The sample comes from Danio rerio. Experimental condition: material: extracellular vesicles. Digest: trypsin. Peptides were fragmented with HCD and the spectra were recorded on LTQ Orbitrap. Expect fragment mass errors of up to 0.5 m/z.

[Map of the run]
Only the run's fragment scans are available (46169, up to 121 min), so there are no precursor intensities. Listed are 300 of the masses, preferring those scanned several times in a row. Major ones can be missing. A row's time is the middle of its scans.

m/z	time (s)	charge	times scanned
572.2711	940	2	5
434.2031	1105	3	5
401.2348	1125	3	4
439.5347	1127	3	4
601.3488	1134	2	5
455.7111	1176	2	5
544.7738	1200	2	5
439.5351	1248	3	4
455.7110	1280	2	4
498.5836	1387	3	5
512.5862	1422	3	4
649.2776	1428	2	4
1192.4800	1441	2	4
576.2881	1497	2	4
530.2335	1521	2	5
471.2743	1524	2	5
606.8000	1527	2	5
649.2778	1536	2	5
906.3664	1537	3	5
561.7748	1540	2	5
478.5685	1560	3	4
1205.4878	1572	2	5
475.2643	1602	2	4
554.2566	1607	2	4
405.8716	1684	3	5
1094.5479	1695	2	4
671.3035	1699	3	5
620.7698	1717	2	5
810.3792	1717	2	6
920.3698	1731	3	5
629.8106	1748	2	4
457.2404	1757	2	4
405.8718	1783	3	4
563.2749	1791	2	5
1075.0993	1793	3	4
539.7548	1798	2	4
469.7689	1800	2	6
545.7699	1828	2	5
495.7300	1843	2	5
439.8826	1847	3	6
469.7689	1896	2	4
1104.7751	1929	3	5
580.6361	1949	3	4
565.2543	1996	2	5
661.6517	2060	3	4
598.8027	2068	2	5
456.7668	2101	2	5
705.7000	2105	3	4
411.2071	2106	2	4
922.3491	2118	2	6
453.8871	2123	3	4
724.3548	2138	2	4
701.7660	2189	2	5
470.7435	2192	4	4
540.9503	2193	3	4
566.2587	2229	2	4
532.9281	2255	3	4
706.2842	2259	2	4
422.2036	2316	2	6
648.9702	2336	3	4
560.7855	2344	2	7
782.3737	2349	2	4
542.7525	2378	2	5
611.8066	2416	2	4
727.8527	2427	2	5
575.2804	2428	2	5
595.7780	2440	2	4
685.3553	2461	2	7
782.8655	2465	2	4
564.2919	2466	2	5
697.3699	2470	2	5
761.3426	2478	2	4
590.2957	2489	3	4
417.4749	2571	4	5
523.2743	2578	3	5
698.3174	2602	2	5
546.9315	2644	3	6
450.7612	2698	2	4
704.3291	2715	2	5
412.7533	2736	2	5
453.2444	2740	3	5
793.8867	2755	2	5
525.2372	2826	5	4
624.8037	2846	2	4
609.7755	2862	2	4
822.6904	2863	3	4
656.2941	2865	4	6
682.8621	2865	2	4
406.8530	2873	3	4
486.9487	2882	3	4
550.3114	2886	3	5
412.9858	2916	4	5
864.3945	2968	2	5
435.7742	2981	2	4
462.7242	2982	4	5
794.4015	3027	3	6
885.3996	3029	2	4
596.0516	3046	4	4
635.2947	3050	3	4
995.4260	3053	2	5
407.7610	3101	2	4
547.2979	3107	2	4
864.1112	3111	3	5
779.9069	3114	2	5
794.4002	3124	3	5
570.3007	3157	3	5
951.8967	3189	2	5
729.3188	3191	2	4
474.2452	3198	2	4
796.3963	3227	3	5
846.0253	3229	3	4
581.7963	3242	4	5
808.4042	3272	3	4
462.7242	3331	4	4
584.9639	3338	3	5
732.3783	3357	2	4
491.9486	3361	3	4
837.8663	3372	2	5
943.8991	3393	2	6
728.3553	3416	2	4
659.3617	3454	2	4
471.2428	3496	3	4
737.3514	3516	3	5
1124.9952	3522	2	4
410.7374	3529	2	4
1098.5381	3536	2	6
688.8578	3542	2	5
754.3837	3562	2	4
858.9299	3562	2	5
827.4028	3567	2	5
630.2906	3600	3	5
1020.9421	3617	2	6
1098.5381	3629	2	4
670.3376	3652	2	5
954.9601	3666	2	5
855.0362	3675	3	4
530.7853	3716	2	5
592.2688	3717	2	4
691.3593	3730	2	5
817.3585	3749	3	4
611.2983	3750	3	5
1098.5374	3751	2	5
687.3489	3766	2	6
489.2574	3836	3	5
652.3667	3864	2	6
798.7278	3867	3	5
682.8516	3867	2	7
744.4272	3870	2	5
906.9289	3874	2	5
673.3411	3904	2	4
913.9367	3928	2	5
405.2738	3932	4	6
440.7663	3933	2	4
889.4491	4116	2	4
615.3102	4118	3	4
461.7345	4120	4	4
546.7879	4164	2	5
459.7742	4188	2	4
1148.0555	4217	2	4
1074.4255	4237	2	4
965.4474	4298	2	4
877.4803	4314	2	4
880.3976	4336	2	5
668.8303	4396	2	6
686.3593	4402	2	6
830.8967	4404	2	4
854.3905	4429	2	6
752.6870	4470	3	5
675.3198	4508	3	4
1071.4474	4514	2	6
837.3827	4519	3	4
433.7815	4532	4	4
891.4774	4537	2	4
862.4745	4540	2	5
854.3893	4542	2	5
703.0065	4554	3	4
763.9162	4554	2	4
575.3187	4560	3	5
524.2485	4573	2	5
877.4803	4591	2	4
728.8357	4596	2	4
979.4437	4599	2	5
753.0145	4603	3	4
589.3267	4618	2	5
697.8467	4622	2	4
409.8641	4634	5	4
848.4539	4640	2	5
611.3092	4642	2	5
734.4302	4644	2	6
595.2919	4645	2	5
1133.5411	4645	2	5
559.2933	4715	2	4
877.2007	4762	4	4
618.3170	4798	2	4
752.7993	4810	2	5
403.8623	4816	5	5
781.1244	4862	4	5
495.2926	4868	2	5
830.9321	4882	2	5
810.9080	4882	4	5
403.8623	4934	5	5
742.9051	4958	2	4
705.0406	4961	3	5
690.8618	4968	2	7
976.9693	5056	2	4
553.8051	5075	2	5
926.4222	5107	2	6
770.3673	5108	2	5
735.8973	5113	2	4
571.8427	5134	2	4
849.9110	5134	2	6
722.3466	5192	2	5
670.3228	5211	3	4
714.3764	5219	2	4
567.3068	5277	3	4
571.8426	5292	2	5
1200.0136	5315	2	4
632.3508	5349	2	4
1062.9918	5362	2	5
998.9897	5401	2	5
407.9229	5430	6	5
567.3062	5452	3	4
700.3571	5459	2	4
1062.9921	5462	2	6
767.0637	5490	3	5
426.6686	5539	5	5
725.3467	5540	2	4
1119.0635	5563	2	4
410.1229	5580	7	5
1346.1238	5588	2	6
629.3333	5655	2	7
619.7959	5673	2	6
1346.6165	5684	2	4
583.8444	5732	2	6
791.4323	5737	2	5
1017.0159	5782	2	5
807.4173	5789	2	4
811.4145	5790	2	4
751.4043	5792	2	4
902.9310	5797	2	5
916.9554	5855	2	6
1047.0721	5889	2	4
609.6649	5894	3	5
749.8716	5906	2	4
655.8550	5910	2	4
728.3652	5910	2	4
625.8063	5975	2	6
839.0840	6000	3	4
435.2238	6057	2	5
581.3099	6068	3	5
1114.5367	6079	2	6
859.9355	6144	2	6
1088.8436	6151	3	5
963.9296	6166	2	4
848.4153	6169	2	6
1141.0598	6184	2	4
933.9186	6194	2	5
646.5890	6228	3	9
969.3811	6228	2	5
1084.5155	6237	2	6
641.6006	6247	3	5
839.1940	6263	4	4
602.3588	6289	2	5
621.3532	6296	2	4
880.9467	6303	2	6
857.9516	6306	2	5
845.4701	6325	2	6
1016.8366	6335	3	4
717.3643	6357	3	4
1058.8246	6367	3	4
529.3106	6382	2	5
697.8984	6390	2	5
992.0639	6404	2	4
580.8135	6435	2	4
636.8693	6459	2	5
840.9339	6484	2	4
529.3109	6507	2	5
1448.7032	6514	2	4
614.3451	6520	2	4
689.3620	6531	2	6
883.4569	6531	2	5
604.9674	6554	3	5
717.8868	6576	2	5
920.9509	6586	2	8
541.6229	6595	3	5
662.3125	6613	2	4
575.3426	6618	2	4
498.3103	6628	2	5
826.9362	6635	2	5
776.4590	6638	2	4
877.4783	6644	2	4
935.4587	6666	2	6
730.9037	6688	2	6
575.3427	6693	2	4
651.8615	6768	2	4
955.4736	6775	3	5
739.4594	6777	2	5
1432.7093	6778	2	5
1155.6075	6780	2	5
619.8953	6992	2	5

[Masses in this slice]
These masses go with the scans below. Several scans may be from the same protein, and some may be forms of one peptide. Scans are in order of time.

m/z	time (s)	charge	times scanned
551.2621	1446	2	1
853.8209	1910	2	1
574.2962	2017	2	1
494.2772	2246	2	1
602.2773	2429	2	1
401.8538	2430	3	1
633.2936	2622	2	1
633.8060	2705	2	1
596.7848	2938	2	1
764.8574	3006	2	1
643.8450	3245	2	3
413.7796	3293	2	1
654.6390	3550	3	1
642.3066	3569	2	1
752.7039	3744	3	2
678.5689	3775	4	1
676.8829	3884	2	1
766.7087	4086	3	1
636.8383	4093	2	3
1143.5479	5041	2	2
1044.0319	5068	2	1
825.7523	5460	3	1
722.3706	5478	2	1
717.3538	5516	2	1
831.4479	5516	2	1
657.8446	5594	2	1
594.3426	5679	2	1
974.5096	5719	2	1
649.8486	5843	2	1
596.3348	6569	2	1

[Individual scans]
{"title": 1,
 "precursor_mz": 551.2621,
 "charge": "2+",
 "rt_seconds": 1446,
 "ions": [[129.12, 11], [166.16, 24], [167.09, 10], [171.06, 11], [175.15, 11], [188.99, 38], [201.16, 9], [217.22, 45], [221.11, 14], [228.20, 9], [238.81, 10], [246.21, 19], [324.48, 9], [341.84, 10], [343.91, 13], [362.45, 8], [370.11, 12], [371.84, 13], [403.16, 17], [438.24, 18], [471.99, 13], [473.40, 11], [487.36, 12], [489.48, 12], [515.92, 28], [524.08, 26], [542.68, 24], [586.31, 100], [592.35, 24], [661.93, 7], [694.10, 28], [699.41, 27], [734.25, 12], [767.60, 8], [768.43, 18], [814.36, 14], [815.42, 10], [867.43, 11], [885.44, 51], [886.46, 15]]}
Ion assignments:
y1: 175.15
a2: 188.99
b2: 217.22
y2-H2O: 228.20
y2: 246.21
b4: 403.16
y5: 586.31
y6: 699.41
y7: 814.36
y8-H2O: 867.43
y8: 885.44
y8 iso1: 886.46
Proposed peptide: SEADLPQDAR (0.99)
Protein: Arachidonate 12-lipoxygenase (alox12, Q7T2A9)

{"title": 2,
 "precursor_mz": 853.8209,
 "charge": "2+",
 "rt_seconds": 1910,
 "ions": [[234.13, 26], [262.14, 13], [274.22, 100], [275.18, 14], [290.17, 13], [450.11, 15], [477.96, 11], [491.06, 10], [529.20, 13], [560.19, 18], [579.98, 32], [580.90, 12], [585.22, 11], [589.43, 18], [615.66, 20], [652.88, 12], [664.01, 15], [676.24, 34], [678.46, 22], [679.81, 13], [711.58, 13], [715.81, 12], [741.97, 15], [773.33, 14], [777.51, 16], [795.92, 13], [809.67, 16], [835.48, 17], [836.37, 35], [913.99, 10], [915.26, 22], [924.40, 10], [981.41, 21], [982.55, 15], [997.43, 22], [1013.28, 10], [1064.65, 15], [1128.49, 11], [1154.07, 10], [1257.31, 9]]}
Ion assignments:
y2: 234.13
a2: 262.14
b2: 290.17
b3: 450.11
y4: 477.96
y6: 676.24
y7: 777.51
y8: 924.40
y9: 981.41
y9 iso1: 982.55
b8-H2O: 1013.28
y10 or b9: 1128.49
y11: 1257.31
Proposed peptide: C[Carbamidomethyl]EC[Carbamidomethyl]EM[Oxidation]GFTPTEDSK (0.99)
Protein: Fibrillin-2b isoform X2 (fbn2b, A0AC58IF03)

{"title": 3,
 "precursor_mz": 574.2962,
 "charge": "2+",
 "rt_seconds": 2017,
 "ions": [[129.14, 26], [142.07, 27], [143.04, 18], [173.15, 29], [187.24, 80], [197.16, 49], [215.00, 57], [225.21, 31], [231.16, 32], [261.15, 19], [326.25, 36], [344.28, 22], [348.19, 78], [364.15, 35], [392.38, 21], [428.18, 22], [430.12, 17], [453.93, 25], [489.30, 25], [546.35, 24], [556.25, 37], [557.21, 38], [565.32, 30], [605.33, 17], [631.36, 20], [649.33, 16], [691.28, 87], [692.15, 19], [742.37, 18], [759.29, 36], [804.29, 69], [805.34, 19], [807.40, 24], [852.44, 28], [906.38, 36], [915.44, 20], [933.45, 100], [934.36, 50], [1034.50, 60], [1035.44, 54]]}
Ion assignments:
y1-H2O: 129.14
a2: 187.24
b2-H2O: 197.16
b2: 215.00
b3: 344.28
y4: 489.30
precursor-H2O(2+): 565.32
y6: 691.28
y6 iso1: 692.15
y7: 804.29
y7 iso1: 805.34
y8-H2O: 915.44
y8: 933.45
y8 iso1: 934.36
y9: 1034.50
Proposed peptide: ITELSDENVK (0.99)
Protein: DNA-directed RNA polymerase II subunit RPB3 (polr2c, Q7ZV11)

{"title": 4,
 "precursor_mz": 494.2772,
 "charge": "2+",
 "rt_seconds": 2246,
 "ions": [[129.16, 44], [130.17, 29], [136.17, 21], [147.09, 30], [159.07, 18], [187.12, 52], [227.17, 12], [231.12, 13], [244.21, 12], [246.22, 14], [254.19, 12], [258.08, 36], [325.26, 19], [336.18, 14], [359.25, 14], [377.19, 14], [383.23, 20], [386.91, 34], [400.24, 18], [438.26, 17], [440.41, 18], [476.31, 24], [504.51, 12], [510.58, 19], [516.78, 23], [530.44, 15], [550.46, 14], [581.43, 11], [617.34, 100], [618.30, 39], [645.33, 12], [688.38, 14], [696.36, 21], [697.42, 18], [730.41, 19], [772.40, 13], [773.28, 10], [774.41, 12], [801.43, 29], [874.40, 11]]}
Ion assignments:
y1-H2O: 129.16
y1: 147.09
a2: 159.07
b2: 187.12
b3: 258.08
y4-NH3: 400.24
y5: 530.44
y6: 617.34
y6 iso1: 618.30
y7: 730.41
y8: 801.43
Proposed peptide: ADAISIQAAK (0.99)
Protein: Nebulin isoform X1 (neb, A0AC58GGB3)

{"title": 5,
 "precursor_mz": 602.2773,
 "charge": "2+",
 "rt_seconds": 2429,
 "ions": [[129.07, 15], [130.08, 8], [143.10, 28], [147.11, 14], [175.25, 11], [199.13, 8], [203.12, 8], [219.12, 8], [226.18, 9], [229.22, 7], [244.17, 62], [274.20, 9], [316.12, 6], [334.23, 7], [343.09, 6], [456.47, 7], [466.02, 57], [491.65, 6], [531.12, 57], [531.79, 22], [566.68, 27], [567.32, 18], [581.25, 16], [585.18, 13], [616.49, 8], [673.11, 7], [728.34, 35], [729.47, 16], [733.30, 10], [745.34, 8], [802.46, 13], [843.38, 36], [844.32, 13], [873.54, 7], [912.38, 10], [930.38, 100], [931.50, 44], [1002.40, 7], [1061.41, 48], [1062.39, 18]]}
Ion assignments:
y1-H2O: 129.07
b2: 143.10
y1: 147.11
b3: 274.20
b4-H2O: 343.09
y7(2+): 466.02
y8(2+): 531.12
y9(2+): 566.68
y4: 581.25
y5: 728.34
y5 iso1: 729.47
y6: 843.38
y6 iso1: 844.32
y7-H2O: 912.38
y7: 930.38
y7 iso1: 931.50
y8: 1061.41
y8 iso1: 1062.39
Proposed peptide: AAMSDFDRYK (0.99)
Protein: Large ribosomal subunit protein eL14 (rpl14, Q6DRN7)

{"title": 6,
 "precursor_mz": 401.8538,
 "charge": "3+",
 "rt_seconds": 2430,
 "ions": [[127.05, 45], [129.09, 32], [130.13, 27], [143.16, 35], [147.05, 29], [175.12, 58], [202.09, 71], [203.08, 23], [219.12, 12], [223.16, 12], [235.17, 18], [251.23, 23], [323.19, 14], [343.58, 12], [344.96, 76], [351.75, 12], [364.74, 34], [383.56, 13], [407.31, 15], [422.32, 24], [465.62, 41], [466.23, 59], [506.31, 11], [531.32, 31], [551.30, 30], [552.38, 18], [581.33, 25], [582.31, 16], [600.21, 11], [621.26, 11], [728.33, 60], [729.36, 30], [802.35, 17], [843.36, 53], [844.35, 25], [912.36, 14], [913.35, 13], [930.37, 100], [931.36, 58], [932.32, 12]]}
The same neutral mass as scan 5, in a different charge state and at about the same time. Recurring here: scan 5's b2, y1, y4, y5, y6, y7, y7(2+) and y8(2+).
Ion assignments:
y1-H2O: 129.09
b2: 143.16
y1: 147.05
y5(2+): 364.74
y6(2+): 422.32
y7(2+): 465.62
y3: 466.23
y8(2+): 531.32
y4: 581.33
y5: 728.33
y5 iso1: 729.36
y6: 843.36
y6 iso1: 844.35
y7-H2O: 912.36
y7: 930.37
y7 iso1: 931.36
Proposed peptide: AAMSDFDRYK (0.99)
Protein: Large ribosomal subunit protein eL14 (rpl14, Q6DRN7)

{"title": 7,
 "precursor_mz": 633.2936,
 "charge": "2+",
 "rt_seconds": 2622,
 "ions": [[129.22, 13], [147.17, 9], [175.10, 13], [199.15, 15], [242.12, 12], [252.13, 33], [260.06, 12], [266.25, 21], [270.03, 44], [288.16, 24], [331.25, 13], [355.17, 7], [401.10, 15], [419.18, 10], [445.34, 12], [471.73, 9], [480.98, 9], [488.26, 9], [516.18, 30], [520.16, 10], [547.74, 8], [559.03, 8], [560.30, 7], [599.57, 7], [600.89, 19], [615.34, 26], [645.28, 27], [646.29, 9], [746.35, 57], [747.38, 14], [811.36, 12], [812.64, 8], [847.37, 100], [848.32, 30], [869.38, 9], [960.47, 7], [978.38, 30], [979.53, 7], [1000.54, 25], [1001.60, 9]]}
Ion assignments:
y1: 175.10
a3: 260.06
b3-H2O: 270.03
b3: 288.16
y3: 331.25
b4-H2O: 401.10
b4: 419.18
y4: 445.34
y5: 516.18
b5: 520.16
y6: 645.28
y6 iso1: 646.29
y7: 746.35
y7 iso1: 747.38
y8: 847.37
y8 iso1: 848.32
y9-H2O: 960.47
y9: 978.38
y9 iso1: 979.53
Proposed peptide: [Acetyl]-ASSMTTEANGVR (0.99)
Protein: Si:dkey-7j14.6 (si:dkey-7j14.6, E7FD05)

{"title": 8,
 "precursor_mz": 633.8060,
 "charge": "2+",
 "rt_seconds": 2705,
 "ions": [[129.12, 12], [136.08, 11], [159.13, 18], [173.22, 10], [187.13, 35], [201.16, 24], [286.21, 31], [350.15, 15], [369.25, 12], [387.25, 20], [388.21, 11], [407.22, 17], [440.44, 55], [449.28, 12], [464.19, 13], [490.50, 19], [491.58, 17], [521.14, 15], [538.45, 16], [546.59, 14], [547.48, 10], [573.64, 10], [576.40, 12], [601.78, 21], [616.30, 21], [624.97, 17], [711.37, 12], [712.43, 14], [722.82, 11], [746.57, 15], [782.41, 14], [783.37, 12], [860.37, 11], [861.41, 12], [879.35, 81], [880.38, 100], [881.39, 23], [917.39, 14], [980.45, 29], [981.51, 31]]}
Ion assignments:
y8(2+): 440.44
y4: 464.19
y5: 521.14
precursor-H2O(2+): 624.97
y8-H2O: 861.41
y8: 879.35
Proposed peptide: KMQRMAGDSSR (0.40)
Protein: Histone-lysine N-methyltransferase 2B isoform X1 (kmt2ba, A0AC58I022), if the peptide is right

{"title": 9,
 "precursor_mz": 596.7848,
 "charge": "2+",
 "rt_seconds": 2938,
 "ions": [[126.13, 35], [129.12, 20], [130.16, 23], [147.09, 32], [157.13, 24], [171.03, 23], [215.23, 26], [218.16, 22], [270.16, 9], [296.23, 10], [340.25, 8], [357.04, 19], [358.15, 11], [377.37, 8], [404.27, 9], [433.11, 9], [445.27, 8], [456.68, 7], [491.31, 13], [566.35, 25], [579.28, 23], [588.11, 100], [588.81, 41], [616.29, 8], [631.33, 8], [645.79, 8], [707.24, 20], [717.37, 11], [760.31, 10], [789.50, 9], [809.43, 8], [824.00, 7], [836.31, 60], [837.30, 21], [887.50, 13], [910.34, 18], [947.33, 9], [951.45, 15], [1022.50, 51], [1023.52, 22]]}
Ion assignments:
y1-H2O: 129.12
y1-NH3: 130.16
y1: 147.09
b1: 171.03
y2: 218.16
b2-NH3: 340.25
b2: 357.04
y3: 404.27
y4: 491.31
precursor-H2O(2+): 588.11
y6: 707.24
b6: 789.50
y7: 836.31
y7 iso1: 837.30
y8: 1022.50
y8 iso1: 1023.52
Proposed peptide: [Acetyl]-KWEESSWAK (0.85) / K[Acetyl]WEESSWAK (0.05)
The doubt is over which residue is modified.
Protein: Large ribosomal subunit protein eL14 (rpl14, Q6DRN7)

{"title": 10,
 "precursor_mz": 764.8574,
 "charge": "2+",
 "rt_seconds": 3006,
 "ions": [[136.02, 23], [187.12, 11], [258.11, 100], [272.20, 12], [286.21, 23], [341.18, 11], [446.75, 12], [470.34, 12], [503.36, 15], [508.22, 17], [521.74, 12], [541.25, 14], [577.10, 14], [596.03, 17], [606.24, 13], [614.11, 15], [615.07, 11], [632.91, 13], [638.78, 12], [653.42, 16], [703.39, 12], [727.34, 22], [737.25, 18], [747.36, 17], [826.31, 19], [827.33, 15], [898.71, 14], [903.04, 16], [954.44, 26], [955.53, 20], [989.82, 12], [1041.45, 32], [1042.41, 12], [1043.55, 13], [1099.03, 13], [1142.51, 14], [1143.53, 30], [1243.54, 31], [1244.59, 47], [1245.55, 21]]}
Ion assignments:
imm. Y: 136.02
a2: 258.11
b2: 286.21
b4-H2O: 470.34
y9(2+): 521.74
b7: 703.39
y5: 727.34
y6: 826.31
y8: 954.44
y9: 1041.45
y9 iso1: 1042.41
y10: 1142.51
y11: 1243.54
Proposed peptide: [Carbamidomethyl]-DLTTSGAVTQC[Carbamidomethyl]YR (0.60) / D[Carbamidomethyl]LTTSGAVTQC[Carbamidomethyl]YR (0.10)
The doubt is over which residue is modified.
Protein: Large ribosomal subunit protein eL20 (rpl18a, Q7ZWJ4), if the peptide is right

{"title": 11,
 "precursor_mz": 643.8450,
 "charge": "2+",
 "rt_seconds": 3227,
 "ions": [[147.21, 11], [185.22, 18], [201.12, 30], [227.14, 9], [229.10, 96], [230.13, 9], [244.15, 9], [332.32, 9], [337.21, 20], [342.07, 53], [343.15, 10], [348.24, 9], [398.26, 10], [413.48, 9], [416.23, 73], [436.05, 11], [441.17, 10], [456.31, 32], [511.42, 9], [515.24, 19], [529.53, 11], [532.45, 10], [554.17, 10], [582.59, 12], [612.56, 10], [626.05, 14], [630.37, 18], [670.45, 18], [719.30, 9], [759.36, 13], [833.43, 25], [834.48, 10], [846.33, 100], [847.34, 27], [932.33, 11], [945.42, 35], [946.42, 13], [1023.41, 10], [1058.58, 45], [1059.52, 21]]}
Ion assignments:
y1: 147.21
a2: 201.12
b2: 229.10
b3: 342.07
y4-H2O: 398.26
y4: 416.23
b4: 441.17
y5: 515.24
y6: 630.37
y7: 759.36
y8: 846.33
y8 iso1: 847.34
y9: 945.42
y9 iso1: 946.42
y10: 1058.58
y10 iso1: 1059.52
Proposed peptide: VELVSEDVPATK (0.99)
Protein: Uncharacterized protein wu:fc22b06 (wu:fc22b06, A0AC58IHX6)

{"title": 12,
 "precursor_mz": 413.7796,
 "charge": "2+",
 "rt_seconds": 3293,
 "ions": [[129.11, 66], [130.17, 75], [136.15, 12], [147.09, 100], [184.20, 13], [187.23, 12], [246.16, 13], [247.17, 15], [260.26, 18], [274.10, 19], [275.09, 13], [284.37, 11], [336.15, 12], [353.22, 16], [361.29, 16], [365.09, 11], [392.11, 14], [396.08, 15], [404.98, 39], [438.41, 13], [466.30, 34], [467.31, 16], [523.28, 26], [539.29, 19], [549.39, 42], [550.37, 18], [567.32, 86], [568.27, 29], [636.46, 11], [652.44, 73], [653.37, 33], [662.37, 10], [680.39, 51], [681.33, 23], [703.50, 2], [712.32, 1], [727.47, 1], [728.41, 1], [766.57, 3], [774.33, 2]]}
Ion assignments:
y1-H2O: 129.11
y1: 147.09
y2: 260.26
b5(2+): 284.37
b3-NH3: 336.15
b3: 353.22
y3: 361.29
precursor-H2O(2+): 404.98
b4: 466.30
b5-H2O: 549.39
b5-H2O iso1: 550.37
b5: 567.32
b5 iso1: 568.27
b6-H2O: 662.37
b6: 680.39
b6 iso1: 681.33
y6: 727.47
Proposed peptide: VRPITIK (0.80)
Protein: Sodium/bile acid cotransporter 4 isoform 1 (slc10a4, A0A8M1N9C8), if the peptide is right

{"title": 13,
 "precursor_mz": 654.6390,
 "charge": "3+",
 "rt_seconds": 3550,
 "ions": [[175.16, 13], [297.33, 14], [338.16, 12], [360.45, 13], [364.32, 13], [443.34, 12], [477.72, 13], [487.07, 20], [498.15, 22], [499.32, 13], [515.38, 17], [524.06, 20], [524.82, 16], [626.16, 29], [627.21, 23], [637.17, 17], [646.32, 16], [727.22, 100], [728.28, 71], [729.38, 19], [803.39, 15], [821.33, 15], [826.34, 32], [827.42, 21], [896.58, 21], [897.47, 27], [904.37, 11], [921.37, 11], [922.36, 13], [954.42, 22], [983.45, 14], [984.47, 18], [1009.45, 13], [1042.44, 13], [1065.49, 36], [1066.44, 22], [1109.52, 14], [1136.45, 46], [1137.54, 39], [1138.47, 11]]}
Ion assignments:
y1: 175.16
y2: 338.16
b5(2+): 360.45
y5(2+): 364.32
y8(2+): 477.72
y3: 498.15
y4: 626.16
y5: 727.22
b6-NH3: 803.39
y6: 826.34
y6 iso1: 827.42
y7: 897.47
b7-NH3: 904.37
b7: 921.37
y8: 954.42
b9: 1065.49
b9 iso1: 1066.44
b10: 1136.45
b10 iso1: 1137.54
Proposed peptide: [Acetyl]-EYRDLTTSGAVTQC[Carbamidomethyl]YR (0.60)
Protein: Large ribosomal subunit protein eL20 (rpl18a, Q7ZWJ4), if the peptide is right

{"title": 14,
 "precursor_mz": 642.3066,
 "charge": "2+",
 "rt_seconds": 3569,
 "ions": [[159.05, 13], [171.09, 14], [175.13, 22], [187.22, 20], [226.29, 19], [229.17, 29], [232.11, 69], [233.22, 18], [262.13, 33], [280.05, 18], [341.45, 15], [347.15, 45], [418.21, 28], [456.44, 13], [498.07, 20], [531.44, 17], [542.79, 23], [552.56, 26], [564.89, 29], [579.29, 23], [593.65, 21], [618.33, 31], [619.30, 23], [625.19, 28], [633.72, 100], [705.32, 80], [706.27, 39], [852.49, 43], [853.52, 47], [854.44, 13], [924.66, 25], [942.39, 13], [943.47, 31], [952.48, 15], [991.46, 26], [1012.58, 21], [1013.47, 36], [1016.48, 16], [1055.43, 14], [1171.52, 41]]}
Ion assignments:
b2: 171.09
y1: 175.13
y2: 232.11
y3: 347.15
y4: 418.21
y5: 531.44
b5: 579.29
y6: 618.33
precursor-H2O(2+): 633.72
y7: 705.32
y7 iso1: 706.27
y8: 852.49
y9: 1012.58
Proposed peptide: IGTC[Carbamidomethyl]FSSLAN[Deamidated]GR (0.98)
Protein: Fibrillin-2b isoform X2 (fbn2b, A0AC58IF03)

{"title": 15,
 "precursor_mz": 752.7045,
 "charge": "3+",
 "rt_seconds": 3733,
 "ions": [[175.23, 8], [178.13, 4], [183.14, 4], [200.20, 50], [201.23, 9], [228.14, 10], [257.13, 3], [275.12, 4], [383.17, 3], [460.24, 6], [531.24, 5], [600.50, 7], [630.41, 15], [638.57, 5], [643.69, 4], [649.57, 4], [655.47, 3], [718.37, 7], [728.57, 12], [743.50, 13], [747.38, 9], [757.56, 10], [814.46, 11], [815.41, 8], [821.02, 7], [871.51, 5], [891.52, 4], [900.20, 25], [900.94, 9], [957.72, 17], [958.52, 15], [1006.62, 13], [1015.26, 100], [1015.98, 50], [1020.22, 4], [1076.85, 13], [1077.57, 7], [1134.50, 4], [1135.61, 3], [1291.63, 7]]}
Ion assignments:
y1: 175.23
a2: 200.20
b2: 228.14
y4: 460.24
y5: 531.24
y17(3+): 600.50
y6: 630.41
y7: 743.50
b14(2+): 757.56
y15(2+): 821.02
y16(2+): 871.51
y17(2+): 900.20
y18(2+): 957.72
y19(2+): 1015.26
Proposed peptide: NIDDGTADRPYSHALVAGIDR (0.99)
Protein: Large ribosomal subunit protein eL27 (rpl27, Q7ZV82)

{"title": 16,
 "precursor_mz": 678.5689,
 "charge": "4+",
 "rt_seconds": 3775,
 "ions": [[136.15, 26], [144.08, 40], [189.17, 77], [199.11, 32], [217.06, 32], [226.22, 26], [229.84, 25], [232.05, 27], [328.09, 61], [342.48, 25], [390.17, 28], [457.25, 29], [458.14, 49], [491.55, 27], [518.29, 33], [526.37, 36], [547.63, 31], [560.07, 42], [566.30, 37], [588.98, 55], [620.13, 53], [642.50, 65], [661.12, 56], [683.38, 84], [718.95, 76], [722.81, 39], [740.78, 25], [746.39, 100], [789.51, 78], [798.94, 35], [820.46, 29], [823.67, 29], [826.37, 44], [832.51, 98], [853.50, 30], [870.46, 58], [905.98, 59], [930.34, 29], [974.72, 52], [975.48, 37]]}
Ion assignments:
imm. Y: 136.15
a2: 189.17
b2-H2O: 199.11
b2: 217.06
y4(2+): 229.84
y2: 232.05
y6(2+): 342.48
b4-H2O: 457.25
y4: 458.14
y11(2+): 588.98
y6: 683.38
y13(2+): 718.95
y19(3+): 722.81
y21(3+): 789.51
y14(2+): 798.94
y22(3+): 832.51
y8: 853.50
y16(2+): 905.98
b16(2+): 930.34
y17(2+): 974.72
Proposed peptide: DTEEAAFHTLC[Carbamidomethyl]PYGHEAVPKPEGR (0.99)
Protein: Fibrillin-2b isoform X2 (fbn2b, A0AC58IF03)

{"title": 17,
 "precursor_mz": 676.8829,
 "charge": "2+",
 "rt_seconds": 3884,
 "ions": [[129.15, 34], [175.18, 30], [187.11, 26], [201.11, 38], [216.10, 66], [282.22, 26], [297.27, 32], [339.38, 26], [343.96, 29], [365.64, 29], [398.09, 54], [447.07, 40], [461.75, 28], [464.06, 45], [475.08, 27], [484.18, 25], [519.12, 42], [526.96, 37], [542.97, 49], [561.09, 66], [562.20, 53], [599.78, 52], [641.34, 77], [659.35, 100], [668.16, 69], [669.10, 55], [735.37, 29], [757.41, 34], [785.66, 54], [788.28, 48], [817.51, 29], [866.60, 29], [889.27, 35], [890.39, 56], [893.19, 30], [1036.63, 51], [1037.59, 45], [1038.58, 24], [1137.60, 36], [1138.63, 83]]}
Ion assignments:
b2: 216.10
b4-NH3 or y4-NH3: 447.07
y4 or b4: 464.06
y9(2+): 519.12
y5: 561.09
y7: 788.28
y8 or b8: 889.27
y9: 1036.63
y10: 1137.60
Proposed peptide: SQTFTVKPIGFK (0.99)
Protein: Integrin beta (itgb3a, Q3LTM4)

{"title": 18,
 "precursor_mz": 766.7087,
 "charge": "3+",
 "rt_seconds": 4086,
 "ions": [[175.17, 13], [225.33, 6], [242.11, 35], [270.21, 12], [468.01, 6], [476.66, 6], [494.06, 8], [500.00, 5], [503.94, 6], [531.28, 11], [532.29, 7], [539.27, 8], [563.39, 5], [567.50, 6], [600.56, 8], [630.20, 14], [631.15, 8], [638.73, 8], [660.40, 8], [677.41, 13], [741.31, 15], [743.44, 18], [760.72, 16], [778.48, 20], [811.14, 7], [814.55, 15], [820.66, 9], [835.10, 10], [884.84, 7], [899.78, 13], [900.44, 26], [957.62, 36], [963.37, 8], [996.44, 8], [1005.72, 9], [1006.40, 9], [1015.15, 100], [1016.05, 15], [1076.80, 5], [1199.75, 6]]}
Compared with scan 15, the neutral mass is about 42.01 Da heavier. Recurring here: that scan's y1, y5, y7, y17(2+), y17(3+), y18(2+) and y19(2+). Shifted by that mass, divided by the ion's charge: that scan's b2 to 270.21, b14(2+) to 778.48.
Ion assignments:
y1: 175.17
a2: 242.11
b2: 270.21
y5: 531.28
b5-H2O: 539.27
y17(3+): 600.56
y18(3+): 638.73
y19(3+): 677.41
y7: 743.44
precursor-H2O(3+): 760.72
b14(2+): 778.48
y8: 814.55
b15(2+): 835.10
y17(2+): 900.44
y18(2+): 957.62
y19(2+): 1015.15
Proposed peptide: [Acetyl]-NIDDGTADRPYSHALVAGIDR (0.80)
Protein: Large ribosomal subunit protein eL27 (rpl27, Q7ZV82), if the peptide is right

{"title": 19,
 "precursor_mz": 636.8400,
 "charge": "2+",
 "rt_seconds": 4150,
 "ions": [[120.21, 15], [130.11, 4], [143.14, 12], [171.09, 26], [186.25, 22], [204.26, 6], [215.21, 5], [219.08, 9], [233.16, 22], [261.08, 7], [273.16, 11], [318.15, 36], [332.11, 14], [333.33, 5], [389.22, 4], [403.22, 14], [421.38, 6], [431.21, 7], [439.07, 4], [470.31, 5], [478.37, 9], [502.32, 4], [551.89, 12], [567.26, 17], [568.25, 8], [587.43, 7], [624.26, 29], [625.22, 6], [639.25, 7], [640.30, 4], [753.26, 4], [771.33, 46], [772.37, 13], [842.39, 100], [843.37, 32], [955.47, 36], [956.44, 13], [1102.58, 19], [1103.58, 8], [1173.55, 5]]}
Ion assignments:
imm. F: 120.21
y1-NH3: 130.11
a2: 143.14
b2: 171.09
y2-H2O: 186.25
y2: 204.26
b3: 318.15
a4: 403.22
b4: 431.21
y4: 470.31
y9(2+): 478.37
b5: 502.32
y10(2+): 551.89
y5: 567.26
y5 iso1: 568.25
y11(2+): 587.43
y6: 624.26
y6 iso1: 625.22
y7-H2O: 753.26
y7: 771.33
y7 iso1: 772.37
y8: 842.39
y8 iso1: 843.37
y9: 955.47
y9 iso1: 956.44
y10: 1102.58
y10 iso1: 1103.58
y11: 1173.55
Proposed peptide: VAFIAFGPHEGK (0.99)
Protein: Large ribosomal subunit protein eL14 (rpl14, Q6DRN7)

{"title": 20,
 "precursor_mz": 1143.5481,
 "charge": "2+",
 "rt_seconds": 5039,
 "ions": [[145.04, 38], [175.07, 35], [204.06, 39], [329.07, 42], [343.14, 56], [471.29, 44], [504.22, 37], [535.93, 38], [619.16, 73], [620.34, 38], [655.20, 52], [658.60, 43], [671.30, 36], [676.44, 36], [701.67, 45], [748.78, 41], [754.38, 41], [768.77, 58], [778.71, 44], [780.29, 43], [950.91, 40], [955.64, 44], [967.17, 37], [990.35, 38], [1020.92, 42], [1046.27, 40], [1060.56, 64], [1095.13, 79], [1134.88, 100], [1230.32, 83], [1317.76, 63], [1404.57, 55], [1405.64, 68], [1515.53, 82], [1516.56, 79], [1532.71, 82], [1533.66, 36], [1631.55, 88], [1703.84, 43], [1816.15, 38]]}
Ion assignments:
y1: 175.07
b3: 343.14
b4: 471.29
y4: 504.22
y5: 619.16
y5 iso1: 620.34
b6: 655.20
b7: 754.38
y9: 1060.56
precursor-H2O(2+): 1134.88
y11: 1317.76
y12: 1404.57
y13: 1532.71
y13 iso1: 1533.66
y14: 1631.55
y16: 1816.15
Proposed peptide: NDLQLAVQSEQDNLVDAEER (0.99)
Protein: Slow myosin heavy chain 1 isoform X1 (smyhc1, A0ACD6B7H9)

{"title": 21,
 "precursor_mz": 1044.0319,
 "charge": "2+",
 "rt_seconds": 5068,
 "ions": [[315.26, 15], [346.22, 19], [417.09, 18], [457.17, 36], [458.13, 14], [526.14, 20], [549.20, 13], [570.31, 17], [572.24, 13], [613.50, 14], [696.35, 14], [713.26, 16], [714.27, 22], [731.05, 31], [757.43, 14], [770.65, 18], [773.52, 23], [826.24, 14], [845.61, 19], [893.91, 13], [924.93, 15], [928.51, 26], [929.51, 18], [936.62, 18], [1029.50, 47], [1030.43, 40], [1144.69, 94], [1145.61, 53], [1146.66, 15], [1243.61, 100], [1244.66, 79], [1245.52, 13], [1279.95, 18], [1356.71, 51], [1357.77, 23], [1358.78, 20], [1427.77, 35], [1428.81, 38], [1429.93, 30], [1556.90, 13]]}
Ion assignments:
b3: 315.26
y5: 457.17
y5 iso1: 458.13
y6: 570.31
y13-H2O(2+): 613.50
b7-H2O: 713.26
b7-NH3: 714.27
b8-H2O: 826.24
y10: 928.51
y10 iso1: 929.51
y11: 1029.50
y12: 1144.69
y12 iso1: 1145.61
y13: 1243.61
y13 iso1: 1244.66
y14: 1356.71
y14 iso1: 1357.77
y15: 1427.77
y15 iso1: 1428.81
Proposed peptide: SVQGC[Carbamidomethyl]QAIVDTGTSLIGGPAR (0.99)
Protein: Nothepsin isoform X1 (nots, A0AC58J550)

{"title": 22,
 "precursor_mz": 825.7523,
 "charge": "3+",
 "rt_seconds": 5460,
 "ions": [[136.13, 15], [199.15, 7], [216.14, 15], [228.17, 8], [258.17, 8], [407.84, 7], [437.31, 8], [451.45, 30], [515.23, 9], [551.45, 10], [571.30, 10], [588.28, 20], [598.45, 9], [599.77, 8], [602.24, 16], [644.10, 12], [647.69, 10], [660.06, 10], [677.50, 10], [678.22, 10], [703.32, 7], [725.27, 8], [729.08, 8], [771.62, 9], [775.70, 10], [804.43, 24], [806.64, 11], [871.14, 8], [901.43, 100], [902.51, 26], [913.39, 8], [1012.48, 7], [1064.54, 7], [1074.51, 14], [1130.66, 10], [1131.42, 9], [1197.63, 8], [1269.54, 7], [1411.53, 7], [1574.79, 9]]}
Ion assignments:
imm. Y: 136.13
b2-NH3: 199.15
b2: 216.14
y5(2+): 258.17
y9(2+): 451.45
y5: 515.23
b10(2+): 571.30
b11(2+): 599.77
y6: 602.24
y7: 703.32
y8: 804.43
y9: 901.43
y9 iso1: 902.51
y10: 1064.54
y20(2+): 1074.51
y21(2+): 1130.66
b13: 1411.53
b14: 1574.79
Proposed peptide: TNIAVFHPNFGVNYPTTSPVSGR (0.90)
Protein: Poliovirus receptor (si:ch73-22o12.1, A0ACD6B5L7)

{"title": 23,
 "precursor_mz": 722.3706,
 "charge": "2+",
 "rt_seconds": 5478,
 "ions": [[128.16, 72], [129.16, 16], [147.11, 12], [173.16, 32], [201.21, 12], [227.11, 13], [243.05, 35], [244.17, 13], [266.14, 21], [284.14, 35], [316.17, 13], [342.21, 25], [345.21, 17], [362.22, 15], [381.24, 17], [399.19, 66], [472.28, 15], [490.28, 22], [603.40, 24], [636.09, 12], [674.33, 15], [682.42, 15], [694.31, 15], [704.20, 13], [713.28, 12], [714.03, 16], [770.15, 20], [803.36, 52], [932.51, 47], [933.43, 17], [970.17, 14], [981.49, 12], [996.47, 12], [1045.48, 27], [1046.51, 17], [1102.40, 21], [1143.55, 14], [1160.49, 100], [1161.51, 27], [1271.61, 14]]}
Ion assignments:
a1: 128.16
y1: 147.11
b2-H2O: 266.14
b2: 284.14
y3-NH3: 345.21
y3: 362.22
b3-H2O: 381.24
b3: 399.19
y4-H2O: 472.28
y4: 490.28
y5: 603.40
y6: 674.33
precursor-H2O(2+): 713.28
y7: 803.36
y8: 932.51
y8 iso1: 933.43
y9: 1045.48
y9 iso1: 1046.51
y10-NH3: 1143.55
y10: 1160.49
y10 iso1: 1161.51
y11-NH3: 1271.61
Proposed peptide: [Acetyl]-LQDLEEALQQSK (0.70)

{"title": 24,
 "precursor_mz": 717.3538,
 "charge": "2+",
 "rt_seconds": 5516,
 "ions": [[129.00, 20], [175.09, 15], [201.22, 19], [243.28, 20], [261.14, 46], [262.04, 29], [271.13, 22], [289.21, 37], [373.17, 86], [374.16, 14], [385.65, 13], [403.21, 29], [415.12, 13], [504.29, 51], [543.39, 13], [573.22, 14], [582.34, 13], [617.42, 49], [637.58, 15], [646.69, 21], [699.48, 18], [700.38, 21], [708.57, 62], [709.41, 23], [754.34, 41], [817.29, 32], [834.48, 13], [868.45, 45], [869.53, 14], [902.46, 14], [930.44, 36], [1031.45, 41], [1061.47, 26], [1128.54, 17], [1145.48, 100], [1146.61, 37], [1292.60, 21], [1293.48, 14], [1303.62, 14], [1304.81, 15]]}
Ion assignments:
y1: 175.09
a2: 261.14
b2-H2O: 271.13
b2: 289.21
y3: 373.17
y3 iso1: 374.16
b3: 403.21
y4: 504.29
y9(2+): 573.22
y5: 617.42
y10(2+): 646.69
precursor-H2O(2+): 708.57
y6: 754.34
b6: 817.29
y7: 868.45
y7 iso1: 869.53
a7: 902.46
b7: 930.44
y8: 1031.45
b8: 1061.47
y9-NH3: 1128.54
y9: 1145.48
y9 iso1: 1146.61
y10: 1292.60
y10 iso1: 1293.48
Proposed peptide: [Acetyl]-VFNYNHLMPTR (0.80)
Protein: Large ribosomal subunit protein eL27 (rpl27, Q7ZV82), if the peptide is right

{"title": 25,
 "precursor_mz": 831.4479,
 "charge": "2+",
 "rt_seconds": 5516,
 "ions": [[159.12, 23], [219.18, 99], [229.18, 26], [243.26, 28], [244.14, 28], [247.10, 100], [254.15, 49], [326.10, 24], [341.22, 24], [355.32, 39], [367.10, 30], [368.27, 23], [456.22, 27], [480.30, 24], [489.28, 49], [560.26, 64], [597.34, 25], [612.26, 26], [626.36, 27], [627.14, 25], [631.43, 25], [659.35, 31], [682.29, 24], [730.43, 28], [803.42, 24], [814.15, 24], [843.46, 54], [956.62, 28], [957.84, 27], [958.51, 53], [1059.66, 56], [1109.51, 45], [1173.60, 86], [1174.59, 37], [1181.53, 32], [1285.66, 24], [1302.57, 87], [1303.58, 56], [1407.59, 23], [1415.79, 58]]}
Ion assignments:
a2: 219.18
b2-H2O: 229.18
b2: 247.10
y4 or b4: 489.28
y5: 560.26
y6: 659.35
y7: 730.43
y8: 843.46
y9: 958.51
y10: 1059.66
y11: 1173.60
y11 iso1: 1174.59
y12-NH3: 1285.66
y12: 1302.57
y12 iso1: 1303.58
y13: 1415.79
Proposed peptide: FVIENTDLAVANSIR (0.99)
Protein: DNA-directed RNA polymerase II subunit RPB3 (polr2c, Q7ZV11)

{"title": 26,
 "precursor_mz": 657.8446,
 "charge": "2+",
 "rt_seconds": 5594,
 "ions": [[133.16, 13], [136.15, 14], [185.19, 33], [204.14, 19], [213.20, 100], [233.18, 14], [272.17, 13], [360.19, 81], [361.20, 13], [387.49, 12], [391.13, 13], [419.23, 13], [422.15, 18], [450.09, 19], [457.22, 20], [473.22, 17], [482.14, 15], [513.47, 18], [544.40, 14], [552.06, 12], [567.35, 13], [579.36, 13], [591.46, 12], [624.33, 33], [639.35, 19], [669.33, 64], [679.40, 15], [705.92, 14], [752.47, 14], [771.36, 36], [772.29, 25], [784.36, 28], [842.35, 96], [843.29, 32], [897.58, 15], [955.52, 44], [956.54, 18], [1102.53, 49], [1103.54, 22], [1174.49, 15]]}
Compared with scan 19, the neutral mass is about 42.01 Da heavier. Recurring here: that scan's y2, y5, y6, y7, y8, y9, y10 and y10(2+). Moved by the same mass: that scan's b2 to 213.20, b3 to 360.19, b4 to 473.22, b5 to 544.40.
Ion assignments:
a2: 185.19
y2: 204.14
b2: 213.20
b3: 360.19
b3 iso1: 361.20
b4: 473.22
b5: 544.40
y10(2+): 552.06
y5: 567.35
y6: 624.33
y7: 771.36
y8: 842.35
y8 iso1: 843.29
y9: 955.52
y9 iso1: 956.54
y10: 1102.53
y10 iso1: 1103.54
Proposed peptide: [Acetyl]-VAFIAFGPHEGK (0.85)
Protein: Large ribosomal subunit protein eL14 (rpl14, Q6DRN7)

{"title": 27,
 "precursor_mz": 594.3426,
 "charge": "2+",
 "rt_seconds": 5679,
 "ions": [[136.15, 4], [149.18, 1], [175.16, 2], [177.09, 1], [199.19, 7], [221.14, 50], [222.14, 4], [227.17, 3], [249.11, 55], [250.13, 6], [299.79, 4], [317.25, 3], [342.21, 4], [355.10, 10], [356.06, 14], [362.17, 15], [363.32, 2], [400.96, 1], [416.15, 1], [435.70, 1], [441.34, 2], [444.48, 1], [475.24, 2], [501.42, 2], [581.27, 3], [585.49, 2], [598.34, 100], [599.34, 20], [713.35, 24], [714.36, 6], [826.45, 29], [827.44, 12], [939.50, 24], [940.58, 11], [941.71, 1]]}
Ion assignments: no assignments
Proposed peptide: none found

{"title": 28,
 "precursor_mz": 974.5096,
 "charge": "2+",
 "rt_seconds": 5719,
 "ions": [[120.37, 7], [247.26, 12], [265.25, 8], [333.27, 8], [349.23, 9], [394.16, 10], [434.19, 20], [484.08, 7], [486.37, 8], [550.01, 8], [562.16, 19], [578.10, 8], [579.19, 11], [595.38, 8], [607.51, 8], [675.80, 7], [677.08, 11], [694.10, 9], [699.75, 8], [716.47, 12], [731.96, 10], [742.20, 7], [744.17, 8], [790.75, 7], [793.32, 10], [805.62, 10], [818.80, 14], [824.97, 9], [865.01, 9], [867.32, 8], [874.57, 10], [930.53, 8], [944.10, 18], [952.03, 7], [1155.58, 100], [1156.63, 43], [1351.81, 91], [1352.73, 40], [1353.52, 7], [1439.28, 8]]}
Ion assignments:
b2-H2O: 247.26
b2: 265.25
b3-H2O: 394.16
y3: 434.19
y4: 562.16
y10(2+): 578.10
b5-H2O: 579.19
b6: 694.10
b7: 793.32
b9-NH3: 930.53
y10: 1155.58
y10 iso1: 1156.63
y12: 1351.81
y12 iso1: 1352.73
Proposed peptide: YTFGQPVPGQVLVQVC[Carbamidomethyl]R (0.90)
Protein: Uncharacterized protein LOC100136837 (a2m3g, A8WFS6)

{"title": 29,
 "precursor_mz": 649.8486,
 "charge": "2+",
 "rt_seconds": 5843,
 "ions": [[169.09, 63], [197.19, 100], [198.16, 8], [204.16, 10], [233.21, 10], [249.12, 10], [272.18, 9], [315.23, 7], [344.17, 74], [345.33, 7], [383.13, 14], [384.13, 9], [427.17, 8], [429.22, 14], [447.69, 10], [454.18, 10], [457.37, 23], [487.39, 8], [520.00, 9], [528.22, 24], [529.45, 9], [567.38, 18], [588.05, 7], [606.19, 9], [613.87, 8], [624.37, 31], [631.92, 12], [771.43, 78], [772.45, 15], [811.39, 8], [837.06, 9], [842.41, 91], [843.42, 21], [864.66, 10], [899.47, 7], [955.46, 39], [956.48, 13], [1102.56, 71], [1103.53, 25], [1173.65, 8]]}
Relative to scan 19, this peptide measures about 26.02 Da heavier. The peaks in common include scan 19's y2, y5, y6, y7, y8, y9, y10 and y11. Moved by the same mass: that scan's b2 to 197.19, b3 to 344.17, b4 to 457.37, b5 to 528.22.
Ion assignments:
a2: 169.09
b2: 197.19
y2: 204.16
y3-H2O: 315.23
b3: 344.17
a4: 429.22
b4: 457.37
b5: 528.22
y5: 567.38
y6: 624.37
y7: 771.43
y7 iso1: 772.45
b8-H2O: 811.39
y8: 842.41
y8 iso1: 843.42
y9: 955.46
y9 iso1: 956.48
y10: 1102.56
y10 iso1: 1103.53
y11: 1173.65
Proposed peptide: [Delta:H(2)C(2)]-VAFIAFGPHEGK (0.85)
Protein: Large ribosomal subunit protein eL14 (rpl14, Q6DRN7)

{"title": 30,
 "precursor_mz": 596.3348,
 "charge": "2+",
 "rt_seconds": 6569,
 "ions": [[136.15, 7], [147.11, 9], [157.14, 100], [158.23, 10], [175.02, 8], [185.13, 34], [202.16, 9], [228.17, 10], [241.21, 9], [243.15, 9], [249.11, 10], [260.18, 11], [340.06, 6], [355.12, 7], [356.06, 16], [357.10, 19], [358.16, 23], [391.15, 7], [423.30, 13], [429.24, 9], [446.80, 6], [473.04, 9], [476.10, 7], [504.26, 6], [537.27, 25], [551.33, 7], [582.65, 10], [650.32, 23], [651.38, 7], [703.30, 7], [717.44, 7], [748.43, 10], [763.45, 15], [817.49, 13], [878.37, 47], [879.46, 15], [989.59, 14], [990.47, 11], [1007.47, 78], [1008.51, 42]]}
Ion assignments:
imm. Y: 136.15
y1: 147.11
a2: 157.14
b2: 185.13
y2-NH3: 243.15
y2: 260.18
y3: 423.30
b4: 429.24
y8(2+): 504.26
y4: 537.27
y5: 650.32
y5 iso1: 651.38
y6: 763.45
y7: 878.37
y7 iso1: 879.46
y8-H2O: 989.59
y8: 1007.47
y8 iso1: 1008.51
Proposed peptide: AIEDLINYLK (0.99)
Protein: Myb-binding protein 1A-like protein (mybbp1a, Q6DRL5)

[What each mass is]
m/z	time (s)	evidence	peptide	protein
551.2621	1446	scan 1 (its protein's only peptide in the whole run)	SEADLPQDAR	alox12 (rests on one peptide)
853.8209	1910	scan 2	C[Carbamidomethyl]EC[Carbamidomethyl]EM[Oxidation]GFTPTEDSK	fbn2b
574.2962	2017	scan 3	ITELSDENVK	polr2c
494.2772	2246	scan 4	ADAISIQAAK	neb
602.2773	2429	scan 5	AAMSDFDRYK	rpl14
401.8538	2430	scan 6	AAMSDFDRYK	rpl14
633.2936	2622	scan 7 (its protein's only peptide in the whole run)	[Acetyl]-ASSMTTEANGVR	si:dkey-7j14.6 (rests on one peptide)
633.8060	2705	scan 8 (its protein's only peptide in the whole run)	KMQRMAGDSSR (only a guess)	kmt2ba, if the peptide is right (rests on one peptide)
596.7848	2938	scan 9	[Acetyl]-KWEESSWAK (site uncertain)	rpl14
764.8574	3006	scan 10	[Carbamidomethyl]-DLTTSGAVTQC[Carbamidomethyl]YR (uncertain)	rpl18a, if the peptide is right
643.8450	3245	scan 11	VELVSEDVPATK	wu:fc22b06
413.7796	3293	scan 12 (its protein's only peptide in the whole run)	VRPITIK (uncertain)	slc10a4, if the peptide is right (rests on one peptide)
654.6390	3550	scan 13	[Acetyl]-EYRDLTTSGAVTQC[Carbamidomethyl]YR (uncertain)	rpl18a, if the peptide is right
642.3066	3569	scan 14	IGTC[Carbamidomethyl]FSSLAN[Deamidated]GR	fbn2b
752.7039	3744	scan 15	NIDDGTADRPYSHALVAGIDR	rpl27
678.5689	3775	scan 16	DTEEAAFHTLC[Carbamidomethyl]PYGHEAVPKPEGR	fbn2b
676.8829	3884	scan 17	SQTFTVKPIGFK	itgb3a
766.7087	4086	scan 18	[Acetyl]-NIDDGTADRPYSHALVAGIDR (uncertain)	rpl27, if the peptide is right
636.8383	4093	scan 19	VAFIAFGPHEGK	rpl14
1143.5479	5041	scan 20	NDLQLAVQSEQDNLVDAEER	smyhc1
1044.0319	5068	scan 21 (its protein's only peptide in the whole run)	SVQGC[Carbamidomethyl]QAIVDTGTSLIGGPAR	nots (rests on one peptide)
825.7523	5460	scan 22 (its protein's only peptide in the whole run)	TNIAVFHPNFGVNYPTTSPVSGR	si:ch73-22o12.1 (rests on one peptide)
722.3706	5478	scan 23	[Acetyl]-LQDLEEALQQSK (uncertain)	-
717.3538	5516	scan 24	[Acetyl]-VFNYNHLMPTR (uncertain)	rpl27, if the peptide is right
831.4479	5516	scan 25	FVIENTDLAVANSIR	polr2c
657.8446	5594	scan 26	[Acetyl]-VAFIAFGPHEGK	rpl14
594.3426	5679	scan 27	unknown	-
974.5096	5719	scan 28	YTFGQPVPGQVLVQVC[Carbamidomethyl]R	a2m3g
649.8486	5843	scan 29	[Delta:H(2)C(2)]-VAFIAFGPHEGK	rpl14
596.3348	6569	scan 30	AIEDLINYLK	mybbp1a

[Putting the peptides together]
- Scans 2, 14 and 16: 3 peptides of Fibrillin-2b isoform X2 (fbn2b, A0AC58IF03). These scans cover residues 332-343, 1434-1447 and 2106-2129 of its 2868 residues.
- Scans 3 and 25: 2 peptides of DNA-directed RNA polymerase II subunit RPB3 (polr2c, Q7ZV11). These scans cover residues 11-35 of its 275 residues.
- Scans 5, 6, 9, 19, 26 and 29: 3 peptides of Large ribosomal subunit protein eL14 (rpl14, Q6DRN7). These scans cover residues 12-23, 85-93 and 102-111 of its 139 residues.